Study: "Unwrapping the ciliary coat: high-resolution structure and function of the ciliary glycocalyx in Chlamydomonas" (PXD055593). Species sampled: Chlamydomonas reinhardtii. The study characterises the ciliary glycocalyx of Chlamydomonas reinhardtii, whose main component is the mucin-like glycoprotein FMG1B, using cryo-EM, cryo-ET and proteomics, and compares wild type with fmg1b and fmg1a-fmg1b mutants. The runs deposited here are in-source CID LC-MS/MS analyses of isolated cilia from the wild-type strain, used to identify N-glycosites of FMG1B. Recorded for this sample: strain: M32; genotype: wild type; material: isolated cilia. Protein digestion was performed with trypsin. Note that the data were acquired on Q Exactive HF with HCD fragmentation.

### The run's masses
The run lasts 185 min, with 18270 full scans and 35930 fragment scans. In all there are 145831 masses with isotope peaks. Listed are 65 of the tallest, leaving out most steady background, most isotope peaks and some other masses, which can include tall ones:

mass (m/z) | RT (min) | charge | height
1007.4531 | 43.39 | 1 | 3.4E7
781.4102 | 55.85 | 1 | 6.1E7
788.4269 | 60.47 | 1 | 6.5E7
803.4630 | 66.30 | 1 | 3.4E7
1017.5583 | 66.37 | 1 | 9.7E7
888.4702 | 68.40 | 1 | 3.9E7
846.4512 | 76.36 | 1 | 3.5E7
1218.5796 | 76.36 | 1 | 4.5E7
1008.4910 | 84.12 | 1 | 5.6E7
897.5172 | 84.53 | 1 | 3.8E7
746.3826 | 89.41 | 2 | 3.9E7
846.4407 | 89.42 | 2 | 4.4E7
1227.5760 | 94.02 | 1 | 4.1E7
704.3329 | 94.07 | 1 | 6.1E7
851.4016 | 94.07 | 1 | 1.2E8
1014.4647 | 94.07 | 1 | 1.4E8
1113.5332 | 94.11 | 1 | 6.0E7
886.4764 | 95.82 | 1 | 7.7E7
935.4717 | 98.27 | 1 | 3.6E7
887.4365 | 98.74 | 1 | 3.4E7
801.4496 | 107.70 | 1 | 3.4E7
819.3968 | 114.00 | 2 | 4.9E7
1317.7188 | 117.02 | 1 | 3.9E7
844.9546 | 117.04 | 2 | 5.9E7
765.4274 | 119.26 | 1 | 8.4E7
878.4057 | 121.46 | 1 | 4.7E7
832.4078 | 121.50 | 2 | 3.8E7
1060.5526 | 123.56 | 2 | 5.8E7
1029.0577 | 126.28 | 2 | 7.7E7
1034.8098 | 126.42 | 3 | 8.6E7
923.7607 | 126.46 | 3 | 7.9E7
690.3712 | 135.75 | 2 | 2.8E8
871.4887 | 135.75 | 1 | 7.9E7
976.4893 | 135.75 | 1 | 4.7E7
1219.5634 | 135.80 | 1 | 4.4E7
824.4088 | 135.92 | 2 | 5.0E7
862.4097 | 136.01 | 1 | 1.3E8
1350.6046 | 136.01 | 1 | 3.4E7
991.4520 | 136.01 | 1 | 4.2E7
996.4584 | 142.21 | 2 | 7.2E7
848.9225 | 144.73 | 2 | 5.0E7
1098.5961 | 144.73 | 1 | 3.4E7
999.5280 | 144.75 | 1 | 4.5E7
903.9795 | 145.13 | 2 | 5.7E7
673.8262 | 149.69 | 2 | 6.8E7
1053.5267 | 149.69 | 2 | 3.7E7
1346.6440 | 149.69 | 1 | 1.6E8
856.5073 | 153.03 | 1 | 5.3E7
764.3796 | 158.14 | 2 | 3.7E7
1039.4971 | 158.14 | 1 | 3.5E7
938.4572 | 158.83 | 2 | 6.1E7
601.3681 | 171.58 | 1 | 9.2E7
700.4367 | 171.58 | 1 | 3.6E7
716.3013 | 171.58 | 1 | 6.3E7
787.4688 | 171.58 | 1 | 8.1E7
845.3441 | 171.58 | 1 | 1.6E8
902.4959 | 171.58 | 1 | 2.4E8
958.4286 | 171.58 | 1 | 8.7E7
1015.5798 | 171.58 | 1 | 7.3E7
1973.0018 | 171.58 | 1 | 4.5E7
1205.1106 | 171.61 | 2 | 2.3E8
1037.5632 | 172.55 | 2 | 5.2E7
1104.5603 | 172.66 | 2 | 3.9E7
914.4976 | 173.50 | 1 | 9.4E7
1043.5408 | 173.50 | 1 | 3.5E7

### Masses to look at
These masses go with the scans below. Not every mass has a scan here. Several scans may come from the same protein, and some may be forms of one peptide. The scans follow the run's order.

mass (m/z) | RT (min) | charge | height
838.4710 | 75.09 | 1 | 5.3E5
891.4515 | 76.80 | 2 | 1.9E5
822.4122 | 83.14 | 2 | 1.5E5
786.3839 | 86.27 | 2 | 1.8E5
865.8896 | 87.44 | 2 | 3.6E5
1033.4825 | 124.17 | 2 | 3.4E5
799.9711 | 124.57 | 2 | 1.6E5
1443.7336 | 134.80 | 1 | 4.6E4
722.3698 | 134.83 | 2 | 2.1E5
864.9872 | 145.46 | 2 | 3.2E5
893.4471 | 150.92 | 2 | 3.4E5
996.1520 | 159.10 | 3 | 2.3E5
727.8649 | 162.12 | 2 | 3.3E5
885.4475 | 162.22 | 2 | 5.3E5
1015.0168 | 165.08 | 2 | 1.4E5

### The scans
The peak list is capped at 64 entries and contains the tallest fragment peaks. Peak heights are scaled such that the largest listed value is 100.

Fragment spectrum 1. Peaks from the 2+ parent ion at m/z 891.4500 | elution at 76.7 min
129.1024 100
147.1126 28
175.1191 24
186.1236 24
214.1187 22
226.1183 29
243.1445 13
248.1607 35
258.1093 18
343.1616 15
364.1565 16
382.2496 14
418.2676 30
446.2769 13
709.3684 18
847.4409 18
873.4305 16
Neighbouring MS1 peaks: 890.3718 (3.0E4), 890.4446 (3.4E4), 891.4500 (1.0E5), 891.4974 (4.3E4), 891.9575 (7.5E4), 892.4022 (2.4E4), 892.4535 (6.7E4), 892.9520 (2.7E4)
Peak annotations: 147.1126: y1 +K, 248.1607: y2 +T, 418.2676: y4 +GL, 243.1445: b2 +KN, 129.1024: y1-H2O, 226.1183: b2-NH3, 214.1187: internal-AAA, 258.1093: internal-DAA, 343.1616: internal-NVE
ID: KNVEATTYDAAAEGLTK
Assignment confidence: strong
From: EF-hand domain-containing protein (CHLRE_12g505250v5, A8IJV3)

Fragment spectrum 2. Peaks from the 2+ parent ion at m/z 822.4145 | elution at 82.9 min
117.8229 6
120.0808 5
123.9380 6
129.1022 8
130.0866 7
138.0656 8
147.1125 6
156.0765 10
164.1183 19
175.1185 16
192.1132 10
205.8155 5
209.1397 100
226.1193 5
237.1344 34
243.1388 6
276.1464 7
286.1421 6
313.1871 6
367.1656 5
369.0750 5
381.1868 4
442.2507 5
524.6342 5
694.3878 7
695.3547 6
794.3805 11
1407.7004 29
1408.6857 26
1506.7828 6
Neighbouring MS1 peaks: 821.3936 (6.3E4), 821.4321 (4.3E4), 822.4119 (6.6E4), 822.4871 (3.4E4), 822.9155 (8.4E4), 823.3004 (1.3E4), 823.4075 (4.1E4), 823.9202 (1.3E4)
Peak annotations: 175.1185: y1 +R, 695.3547: y6, 1407.7004: y14, 1506.7828: y15 +V, 237.1344: b2 +HV, 381.1868: b4 +SG, 209.1397: a2, 226.1193: internal-GPA, 120.0808: immonium F
ID: HVSGPASELATQGFSR
Assignment confidence: strong
From: Uncharacterized protein (CHLRE_12g511750v5, A8IKV8)

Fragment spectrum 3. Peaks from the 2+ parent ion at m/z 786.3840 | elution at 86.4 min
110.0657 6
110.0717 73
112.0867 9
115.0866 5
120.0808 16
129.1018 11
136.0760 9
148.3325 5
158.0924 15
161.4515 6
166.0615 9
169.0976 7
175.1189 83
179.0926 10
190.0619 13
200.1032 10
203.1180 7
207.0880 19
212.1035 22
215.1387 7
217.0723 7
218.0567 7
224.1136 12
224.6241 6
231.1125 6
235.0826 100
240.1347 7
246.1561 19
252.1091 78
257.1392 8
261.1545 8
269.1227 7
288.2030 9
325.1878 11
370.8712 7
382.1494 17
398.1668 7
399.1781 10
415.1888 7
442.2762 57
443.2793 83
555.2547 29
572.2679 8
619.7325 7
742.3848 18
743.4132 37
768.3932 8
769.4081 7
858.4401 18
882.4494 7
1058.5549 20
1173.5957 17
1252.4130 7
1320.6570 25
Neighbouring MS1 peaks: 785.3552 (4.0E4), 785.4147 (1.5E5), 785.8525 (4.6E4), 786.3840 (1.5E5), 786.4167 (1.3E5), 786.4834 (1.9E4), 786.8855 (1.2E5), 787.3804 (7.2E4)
Peak annotations: 175.1189: y1 +R, 288.2030: y2 +L, 743.4132: y6, 858.4401: y7 +D, 1058.5549: y9 +SL, 1173.5957: y10 +D, 1320.6570: y11 +F, 252.1091: b2 +NH, 399.1781: b3 +F, 158.0924: y1-NH3, 235.0826: b2-NH3, 382.1494: b3-NH3, 224.1136: a2, 110.0717: immonium H, 112.0867: immonium R-NH3, 120.0808: immonium F
ID: NHFDSLDQVNNLR
Assignment confidence: very strong
From: Long flagella protein LF4 (LF4, Q7X678)

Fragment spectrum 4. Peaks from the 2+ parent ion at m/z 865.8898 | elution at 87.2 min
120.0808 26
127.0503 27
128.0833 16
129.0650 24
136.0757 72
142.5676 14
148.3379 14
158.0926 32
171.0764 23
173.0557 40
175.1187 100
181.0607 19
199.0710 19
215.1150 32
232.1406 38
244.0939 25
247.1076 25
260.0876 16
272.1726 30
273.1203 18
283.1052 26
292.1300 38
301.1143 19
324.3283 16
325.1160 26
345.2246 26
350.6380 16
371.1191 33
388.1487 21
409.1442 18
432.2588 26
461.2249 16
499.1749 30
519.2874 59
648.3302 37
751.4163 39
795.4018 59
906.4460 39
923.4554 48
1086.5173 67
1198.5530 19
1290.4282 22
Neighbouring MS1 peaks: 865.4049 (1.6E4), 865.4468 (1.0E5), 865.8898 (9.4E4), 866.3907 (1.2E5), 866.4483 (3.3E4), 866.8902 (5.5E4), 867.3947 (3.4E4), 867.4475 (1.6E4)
Peak annotations: 175.1187: y1 +R, 232.1406: y2 +G, 345.2246: y3 +L, 432.2588: y4 +S, 519.2874: y5 +S, 648.3302: y6 +E, 795.4018: y7 +F, 923.4554: y8 +Q, 1086.5173: y9 +Y, 158.0926: y1-NH3, 215.1150: y2-NH3, 199.0710: b2-H2O, 371.1191: b4-H2O, 499.1749: b5-H2O, 173.0557: internal-GD, 244.0939: internal-DQ, 260.0876: internal-SGD, 292.1300: internal-QY, 301.1143: internal-GDQ, 388.1487: internal-SGDQ, 120.0808: immonium F, 136.0757: immonium Y
ID: ESGDQQYQFESSLGR
Assignment confidence: very strong
From: Uncharacterized protein (CHLRE_12g511750v5, A8IKV8)

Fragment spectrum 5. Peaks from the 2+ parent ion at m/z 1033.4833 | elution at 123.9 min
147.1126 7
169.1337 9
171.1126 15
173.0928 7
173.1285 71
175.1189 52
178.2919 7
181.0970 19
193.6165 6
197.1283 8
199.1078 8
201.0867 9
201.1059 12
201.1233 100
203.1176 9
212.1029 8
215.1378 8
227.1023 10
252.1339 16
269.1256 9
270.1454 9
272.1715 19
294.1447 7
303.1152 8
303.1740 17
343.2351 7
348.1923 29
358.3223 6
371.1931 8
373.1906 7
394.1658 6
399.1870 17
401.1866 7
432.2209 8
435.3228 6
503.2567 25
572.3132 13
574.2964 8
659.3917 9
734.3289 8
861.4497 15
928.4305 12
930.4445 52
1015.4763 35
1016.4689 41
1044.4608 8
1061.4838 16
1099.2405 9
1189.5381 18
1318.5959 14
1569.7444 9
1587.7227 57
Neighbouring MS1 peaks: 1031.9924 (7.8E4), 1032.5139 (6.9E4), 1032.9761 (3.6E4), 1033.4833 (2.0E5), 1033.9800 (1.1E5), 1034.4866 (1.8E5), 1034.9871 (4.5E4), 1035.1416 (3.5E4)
Peak annotations: 175.1189: y1 +R, 432.2209: y4 +AGE, 503.2567: y5 +A, 574.2964: y6 +A, 734.3289: y7 +C(+57.02), 930.4445: y9 +PV, 1061.4838: y10 +M, 1189.5381: y11 +Q, 1318.5959: y12 +E, 1587.7227: y15 +PTA, 201.1233: b2 +TV, 348.1923: b3 +F, 1044.4608: y10-NH3, 173.1285: a2, 169.1337: internal-PV-CO, 171.1126: internal-PT-CO, 173.0928: internal-TA, 181.0970: internal-PT-H2O, 197.1283: internal-PV, 199.1078: internal-PT, 201.0867: internal-AE, 252.1339: internal-PTA-H2O, 270.1454: internal-PTA, 399.1870: internal-PTAE, 401.1866: internal-MPTA
ID: TVFMPTAEQMPVC(+57.02)AAAGER
Assignment confidence: very strong
From: Uncharacterized protein (CHLRE_02g145850v5, A8J0X0)

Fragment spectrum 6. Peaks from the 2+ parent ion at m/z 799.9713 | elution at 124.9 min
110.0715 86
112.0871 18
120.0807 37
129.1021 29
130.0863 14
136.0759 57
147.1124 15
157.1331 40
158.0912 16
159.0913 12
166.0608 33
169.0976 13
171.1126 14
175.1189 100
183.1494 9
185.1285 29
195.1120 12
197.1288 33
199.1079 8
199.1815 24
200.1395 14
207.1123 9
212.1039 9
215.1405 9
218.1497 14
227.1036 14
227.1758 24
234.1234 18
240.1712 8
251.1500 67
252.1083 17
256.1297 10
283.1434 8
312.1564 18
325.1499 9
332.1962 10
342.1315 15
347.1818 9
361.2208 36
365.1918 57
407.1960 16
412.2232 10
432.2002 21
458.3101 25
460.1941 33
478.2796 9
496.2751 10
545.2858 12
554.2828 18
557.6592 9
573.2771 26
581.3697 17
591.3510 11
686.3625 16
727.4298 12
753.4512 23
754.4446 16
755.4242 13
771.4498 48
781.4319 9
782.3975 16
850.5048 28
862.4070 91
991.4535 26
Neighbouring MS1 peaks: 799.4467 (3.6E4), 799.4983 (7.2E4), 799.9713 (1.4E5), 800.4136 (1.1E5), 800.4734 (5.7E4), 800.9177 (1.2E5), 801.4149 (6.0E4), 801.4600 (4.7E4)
Peak annotations: 147.1124: y1 +K, 218.1497: y2 +A, 753.4512: y7, 850.5048: y8 +P, 251.1500: b2 +IH, 365.1918: b3 +N, 478.2796: b4 +I, 591.3510: b5 +L, 129.1021: y1-H2O, 130.0863: y1-NH3, 200.1395: y2-H2O, 496.2751: y10-NH3 2+, 347.1818: b3-H2O, 256.1297: internal-GTP, 110.0715: immonium H
ID: IHNILGTPPPDLLAK
Assignment confidence: very strong
From: Long flagella protein LF4 (LF4, Q7X678)

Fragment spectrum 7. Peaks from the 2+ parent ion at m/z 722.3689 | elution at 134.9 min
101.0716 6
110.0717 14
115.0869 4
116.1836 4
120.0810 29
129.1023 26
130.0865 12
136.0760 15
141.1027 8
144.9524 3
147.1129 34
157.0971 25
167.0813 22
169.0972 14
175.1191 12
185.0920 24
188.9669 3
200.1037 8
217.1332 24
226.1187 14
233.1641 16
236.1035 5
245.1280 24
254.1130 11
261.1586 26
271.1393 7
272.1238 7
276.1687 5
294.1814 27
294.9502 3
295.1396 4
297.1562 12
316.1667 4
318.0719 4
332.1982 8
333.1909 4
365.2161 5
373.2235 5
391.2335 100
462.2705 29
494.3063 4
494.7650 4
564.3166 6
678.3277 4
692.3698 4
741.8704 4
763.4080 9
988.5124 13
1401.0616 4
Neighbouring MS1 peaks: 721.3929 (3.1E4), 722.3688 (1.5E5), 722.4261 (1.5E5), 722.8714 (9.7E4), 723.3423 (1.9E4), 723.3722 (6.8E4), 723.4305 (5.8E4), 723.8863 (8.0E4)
Peak annotations: 147.1129: y1 +K, 294.1814: y2 +F, 365.2161: y3 +A, 564.3166: y5 +AQ, 692.3698: y6 +Q, 763.4080: y7 +A, 988.5124: y9 +PQ, 494.7650: y9 2+, 185.0920: b2 +PS, 129.1023: y1-H2O, 130.0865: y1-NH3, 276.1687: y2-H2O, 167.0813: b2-H2O, 157.0971: a2, 254.1130: internal-SPS-H2O, 271.1393: internal-AQA, 272.1238: internal-SPS, 297.1562: internal-PQA, 101.0716: immonium Q, 120.0810: immonium F
ID: PSPSSPQAQAQAFK
Assignment confidence: strong
Alternative assignments: PSSPSPQAQAQAFK (very weak)
These differ by one swap of neighbours.
From: EF-hand domain-containing protein (CHLRE_12g505250v5, A8IJV3)

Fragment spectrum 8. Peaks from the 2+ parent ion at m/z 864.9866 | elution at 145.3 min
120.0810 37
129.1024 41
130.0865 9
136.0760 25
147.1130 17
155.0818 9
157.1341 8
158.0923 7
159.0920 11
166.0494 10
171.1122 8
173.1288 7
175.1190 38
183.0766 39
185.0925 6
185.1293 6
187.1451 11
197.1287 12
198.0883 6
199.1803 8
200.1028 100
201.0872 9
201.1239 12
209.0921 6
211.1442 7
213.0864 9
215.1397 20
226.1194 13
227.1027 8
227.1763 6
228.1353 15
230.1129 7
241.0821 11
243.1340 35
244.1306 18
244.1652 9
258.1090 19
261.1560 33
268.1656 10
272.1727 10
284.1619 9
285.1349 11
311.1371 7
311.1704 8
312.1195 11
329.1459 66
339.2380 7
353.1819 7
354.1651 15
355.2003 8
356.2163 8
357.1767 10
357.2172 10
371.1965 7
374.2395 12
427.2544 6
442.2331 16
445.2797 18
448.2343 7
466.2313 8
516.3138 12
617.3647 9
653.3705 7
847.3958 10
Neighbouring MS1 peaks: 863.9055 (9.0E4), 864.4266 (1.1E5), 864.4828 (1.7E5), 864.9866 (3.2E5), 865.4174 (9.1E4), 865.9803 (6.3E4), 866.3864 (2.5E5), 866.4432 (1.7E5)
Peak annotations: 147.1130: y1 +K, 261.1560: y2 +N, 374.2395: y3 +I, 445.2797: y4 +A, 516.3138: y5 +A, 617.3647: y6 +T, 200.1028: b2 +AQ, 329.1459: b3 +E, 442.2331: b4 +L, 129.1024: y1-H2O, 130.0865: y1-NH3, 244.1306: y2-NH3, 357.2172: y3-NH3, 183.0766: b2-NH3, 311.1371: b3-H2O, 312.1195: b3-NH3, 356.2163: internal-ELL, 357.1767: internal-EVQ
ID: AQELLEVQSLTAAINK at M+1
Assignment confidence: very strong
From: EF-hand domain-containing protein (CHLRE_12g505250v5, A8IJV3)

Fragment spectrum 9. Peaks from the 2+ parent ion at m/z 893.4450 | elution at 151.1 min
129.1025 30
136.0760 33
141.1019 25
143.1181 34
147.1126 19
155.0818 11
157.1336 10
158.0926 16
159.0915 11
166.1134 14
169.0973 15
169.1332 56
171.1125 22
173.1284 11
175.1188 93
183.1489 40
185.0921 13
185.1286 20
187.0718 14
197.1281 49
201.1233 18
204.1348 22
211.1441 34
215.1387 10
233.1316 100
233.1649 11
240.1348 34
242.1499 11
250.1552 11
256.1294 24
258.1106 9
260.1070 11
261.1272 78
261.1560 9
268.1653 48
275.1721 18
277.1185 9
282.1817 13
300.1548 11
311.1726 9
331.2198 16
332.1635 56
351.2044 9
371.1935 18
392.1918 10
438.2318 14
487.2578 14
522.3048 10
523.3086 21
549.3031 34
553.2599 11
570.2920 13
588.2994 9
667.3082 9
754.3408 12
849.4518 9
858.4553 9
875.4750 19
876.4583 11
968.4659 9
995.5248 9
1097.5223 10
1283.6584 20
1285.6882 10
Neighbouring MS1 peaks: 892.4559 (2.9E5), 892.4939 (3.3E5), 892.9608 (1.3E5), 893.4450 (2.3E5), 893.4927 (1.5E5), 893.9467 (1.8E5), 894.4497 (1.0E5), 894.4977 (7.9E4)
Peak annotations: 147.1126: y1 +K, 204.1348: y2 +G, 275.1721: y3 +A, 438.2318: y4 +Y, 553.2599: y5 +D, 667.3082: y6 +N, 754.3408: y7 +S, 968.4659: y9 +TL, 1097.5223: y10 +E, 261.1272: b2 +M(+15.99)I, 332.1635: b3 +A, 129.1025: y1-H2O, 197.1281: b2-CH4SO, 268.1653: b3-CH4SO, 233.1316: a2, 282.1817: internal-IAP, 487.2578: internal-PLFE, 588.2994: internal-PLFET, 136.0760: immonium Y
ID: M(+15.99)IAPLFETLSNDYAGK
Assignment confidence: very strong
From: Thioredoxin H-type (TRXH, P80028)

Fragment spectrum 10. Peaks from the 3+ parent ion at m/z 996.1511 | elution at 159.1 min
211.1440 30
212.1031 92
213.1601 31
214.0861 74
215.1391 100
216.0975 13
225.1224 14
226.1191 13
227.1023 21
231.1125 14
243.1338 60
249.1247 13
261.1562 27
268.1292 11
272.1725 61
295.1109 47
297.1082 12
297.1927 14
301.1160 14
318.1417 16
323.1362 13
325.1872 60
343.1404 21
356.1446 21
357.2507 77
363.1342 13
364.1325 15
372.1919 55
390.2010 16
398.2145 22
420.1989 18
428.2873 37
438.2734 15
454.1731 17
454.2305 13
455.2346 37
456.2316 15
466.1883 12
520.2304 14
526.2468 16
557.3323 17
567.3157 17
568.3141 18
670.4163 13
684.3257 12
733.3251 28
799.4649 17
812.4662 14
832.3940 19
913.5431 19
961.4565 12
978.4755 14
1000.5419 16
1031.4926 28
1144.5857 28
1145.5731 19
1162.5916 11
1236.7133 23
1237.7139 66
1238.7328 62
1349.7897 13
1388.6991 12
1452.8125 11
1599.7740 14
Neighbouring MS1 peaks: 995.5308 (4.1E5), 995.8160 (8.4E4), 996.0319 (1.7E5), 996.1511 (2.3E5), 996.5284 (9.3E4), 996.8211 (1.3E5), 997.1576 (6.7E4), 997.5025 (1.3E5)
Peak annotations: 261.1562: y3 +GGK, 398.2145: y4 +H, 455.2346: y5 +G, 733.3251: y7 +YD, 832.3940: y8 +V, 1031.4926: y11 +GAA, 1144.5857: y12 +L, 1388.6991: y14 +ML, 1599.7740: y16 +PN, 213.1601: b2 +VI
ID: VIADPTSTPGMANMPNMLLGAAVYDGHGGK at M+1
Assignment confidence: moderate
Alternative assignments: VIADPTSTPGMAN(+0.98)MPNMLLGAAVYDGHGGK (very weak)
Either deamidation, or the instrument picked a heavier isotope.
From: PPM-type phosphatase domain-containing protein (CHLRE_08g358616v5, A0A2K3DGC8)

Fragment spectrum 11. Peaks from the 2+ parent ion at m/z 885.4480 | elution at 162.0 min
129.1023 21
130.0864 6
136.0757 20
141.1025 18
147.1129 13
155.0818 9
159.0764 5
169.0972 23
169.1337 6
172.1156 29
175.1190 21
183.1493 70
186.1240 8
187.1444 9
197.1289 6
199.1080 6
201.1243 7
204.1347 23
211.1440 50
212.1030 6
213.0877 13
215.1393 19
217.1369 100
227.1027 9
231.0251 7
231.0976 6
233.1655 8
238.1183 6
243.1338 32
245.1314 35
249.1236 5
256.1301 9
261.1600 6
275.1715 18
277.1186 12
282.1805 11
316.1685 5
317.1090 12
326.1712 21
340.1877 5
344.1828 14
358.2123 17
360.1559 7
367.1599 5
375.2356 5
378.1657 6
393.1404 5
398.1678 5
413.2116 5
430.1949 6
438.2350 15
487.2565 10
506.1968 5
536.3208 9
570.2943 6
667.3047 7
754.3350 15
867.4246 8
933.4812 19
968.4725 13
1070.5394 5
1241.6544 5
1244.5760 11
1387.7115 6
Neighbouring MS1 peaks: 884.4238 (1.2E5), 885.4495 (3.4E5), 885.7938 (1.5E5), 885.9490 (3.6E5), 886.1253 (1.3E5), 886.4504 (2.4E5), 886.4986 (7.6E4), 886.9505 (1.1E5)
Compared with scan 9, the neutral mass is about 15.99 Da lighter. Recurring here: scan 9's y1, y2, y3, y4, y6, y7 and y9. Shifted by that mass: that scan's b2 to 245.1314, b3 to 316.1685.
Peak annotations: 147.1129: y1 +K, 204.1347: y2 +G, 275.1715: y3 +A, 438.2350: y4 +Y, 667.3047: y6 +ND, 754.3350: y7 +S, 867.4246: y8 +L, 968.4725: y9 +T, 1244.5760: y11 +FE, 245.1314: b2 +MI, 316.1685: b3 +A, 129.1023: y1-H2O, 130.0864: y1-NH3, 186.1240: y2-H2O, 217.1369: a2, 282.1805: internal-IAP, 317.1090: internal-SND, 326.1712: internal-ETL-H2O, 344.1828: internal-ETL, 358.2123: internal-PLF, 360.1559: internal-FET-H2O, 378.1657: internal-FET, 393.1404: internal-NDY, 430.1949: internal-LSND, 487.2565: internal-PLFE, 136.0757: immonium Y
ID: MIAPLFETLSNDYAGK
Assignment confidence: very strong
From: Thioredoxin H-type (TRXH, P80028)

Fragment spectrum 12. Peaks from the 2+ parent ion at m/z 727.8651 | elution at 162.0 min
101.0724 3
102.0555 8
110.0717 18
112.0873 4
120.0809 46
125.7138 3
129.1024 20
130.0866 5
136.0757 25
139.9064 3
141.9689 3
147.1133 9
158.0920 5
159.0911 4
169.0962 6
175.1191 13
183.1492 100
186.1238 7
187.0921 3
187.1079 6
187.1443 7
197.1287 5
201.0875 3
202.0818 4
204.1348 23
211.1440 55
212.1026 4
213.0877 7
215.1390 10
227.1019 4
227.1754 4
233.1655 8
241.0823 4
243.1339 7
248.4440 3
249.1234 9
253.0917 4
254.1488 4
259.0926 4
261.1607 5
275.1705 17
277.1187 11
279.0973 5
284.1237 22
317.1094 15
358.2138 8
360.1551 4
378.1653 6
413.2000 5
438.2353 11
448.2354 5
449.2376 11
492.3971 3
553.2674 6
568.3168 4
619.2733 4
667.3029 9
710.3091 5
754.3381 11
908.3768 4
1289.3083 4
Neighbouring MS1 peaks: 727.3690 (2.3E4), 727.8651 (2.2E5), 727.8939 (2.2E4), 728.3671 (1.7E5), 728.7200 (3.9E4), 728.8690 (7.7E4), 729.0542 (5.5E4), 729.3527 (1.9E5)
Compared with scan 11, the neutral mass is about 315.17 Da lighter. Recurring here: scan 11's y1, y2, y3, y4, y6 and y7.
Peak annotations: 147.1133: y1 +K, 204.1348: y2 +G, 275.1705: y3 +A, 438.2353: y4 +Y, 553.2674: y5 +D, 667.3029: y6 +N, 754.3381: y7 +S, 211.1440: b2 +PL, 358.2138: b3 +F, 129.1024: y1-H2O, 130.0866: y1-NH3, 186.1238: y2-H2O, 187.1079: y2-NH3, 183.1492: a2, 187.1443: internal-TL-CO, 197.1287: internal-TL-H2O, 202.0818: internal-SN, 215.1390: internal-TL, 233.1655: internal-LF-CO, 249.1234: internal-FE-CO, 261.1607: internal-LF, 277.1187: internal-FE, 279.0973: internal-DY, 317.1094: internal-SND, 360.1551: internal-FET-H2O, 378.1653: internal-FET, 102.0555: immonium E, 120.0809: immonium F, 136.0757: immonium Y
ID: PLFETLSNDYAGK
Assignment confidence: very strong
From: Thioredoxin H-type (TRXH, P80028)

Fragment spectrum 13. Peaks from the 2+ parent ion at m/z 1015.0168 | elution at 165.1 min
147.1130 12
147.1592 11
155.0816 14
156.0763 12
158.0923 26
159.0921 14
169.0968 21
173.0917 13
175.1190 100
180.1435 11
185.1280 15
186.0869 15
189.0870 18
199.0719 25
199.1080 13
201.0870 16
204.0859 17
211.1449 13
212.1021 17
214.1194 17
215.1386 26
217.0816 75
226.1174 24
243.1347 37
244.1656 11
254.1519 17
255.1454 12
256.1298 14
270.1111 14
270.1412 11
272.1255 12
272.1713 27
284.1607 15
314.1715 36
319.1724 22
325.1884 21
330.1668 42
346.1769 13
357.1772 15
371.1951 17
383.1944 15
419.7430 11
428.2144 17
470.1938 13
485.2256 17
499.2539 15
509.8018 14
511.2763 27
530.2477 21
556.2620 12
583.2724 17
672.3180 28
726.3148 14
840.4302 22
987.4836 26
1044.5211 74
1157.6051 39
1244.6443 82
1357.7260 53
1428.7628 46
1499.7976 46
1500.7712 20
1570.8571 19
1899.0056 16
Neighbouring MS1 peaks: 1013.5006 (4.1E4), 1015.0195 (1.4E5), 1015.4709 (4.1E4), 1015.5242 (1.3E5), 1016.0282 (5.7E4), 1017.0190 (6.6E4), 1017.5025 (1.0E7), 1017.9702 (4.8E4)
Peak annotations: 175.1190: y1 +R, 511.2763: y4 +QAH, 840.4302: y7 +SLE, 1044.5211: y9 +GF, 1157.6051: y10 +L, 1244.6443: y11 +S, 1357.7260: y12 +L, 1428.7628: y13 +A, 1499.7976: y14 +A, 1570.8571: y15 +A, 217.0816: b2 +SE, 330.1668: b3 +L, 530.2477: b5 +EA, 672.3180: b7 +AA, 158.0923: y1-NH3, 199.0719: b2-H2O, 583.2724: b6-H2O, 1500.7712: b15-H2O, 189.0870: a2, 173.0917: internal-EA-CO, 185.1280: internal-AL, 201.0870: internal-EA, 214.1194: internal-AAA, 215.1386: internal-EL-CO, 243.1347: internal-EL, 272.1255: internal-EAA, 314.1715: internal-LEA, 371.1951: internal-LEQ
ID: SELEAAALSLGFSLEQAHR
Assignment confidence: strong
From: EF-hand domain-containing protein (CHLRE_12g505250v5, A8IJV3)

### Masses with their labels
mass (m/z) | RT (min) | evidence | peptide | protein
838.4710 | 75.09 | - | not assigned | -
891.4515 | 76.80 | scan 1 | KNVEATTYDAAAEGLTK | EF-hand domain-containing protein (A8IJV3)
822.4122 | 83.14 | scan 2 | HVSGPASELATQGFSR | Uncharacterized protein (A8IKV8)
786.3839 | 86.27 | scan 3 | NHFDSLDQVNNLR | LF4
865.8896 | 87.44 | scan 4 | ESGDQQYQFESSLGR | Uncharacterized protein (A8IKV8)
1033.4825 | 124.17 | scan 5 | TVFMPTAEQMPVC(+57.02)AAAGER | Uncharacterized protein (A8J0X0)
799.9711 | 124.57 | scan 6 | IHNILGTPPPDLLAK | LF4
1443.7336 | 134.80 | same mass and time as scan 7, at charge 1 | PSPSSPQAQAQAFK | EF-hand domain-containing protein (A8IJV3)
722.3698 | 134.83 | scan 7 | PSPSSPQAQAQAFK | EF-hand domain-containing protein (A8IJV3)
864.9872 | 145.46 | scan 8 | AQELLEVQSLTAAINK at M+1 | EF-hand domain-containing protein (A8IJV3)
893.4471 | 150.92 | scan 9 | M(+15.99)IAPLFETLSNDYAGK | TRXH
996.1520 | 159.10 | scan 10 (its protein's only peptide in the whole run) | VIADPTSTPGMANMPNMLLGAAVYDGHGGK at M+1 (uncertain) | PPM-type phosphatase domain-containing protein (A0A2K3DGC8) (rests on one peptide)
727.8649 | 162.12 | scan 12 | PLFETLSNDYAGK | TRXH
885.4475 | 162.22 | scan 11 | MIAPLFETLSNDYAGK | TRXH
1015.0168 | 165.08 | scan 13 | SELEAAALSLGFSLEQAHR | EF-hand domain-containing protein (A8IJV3)

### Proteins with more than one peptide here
- Scans 1, 7, 8 and 13: 4 peptides of EF-hand domain-containing protein (CHLRE_12g505250v5, A8IJV3). These scans cover residues 26-42, 244-257, 281-299 and 356-371 of its 459 residues.
- Scans 2 and 4: 2 peptides of Uncharacterized protein (CHLRE_12g511750v5, A8IKV8). These scans cover residues 43-58 and 179-193 of its 287 residues.
- Scans 3 and 6: 2 peptides of Long flagella protein LF4 (LF4, Q7X678). These scans cover residues 37-49 and 214-228 of its 612 residues.
- Scans 9, 11 and 12: 2 peptides of Thioredoxin H-type (TRXH, P80028). These scans cover residues 42-57 of its 113 residues.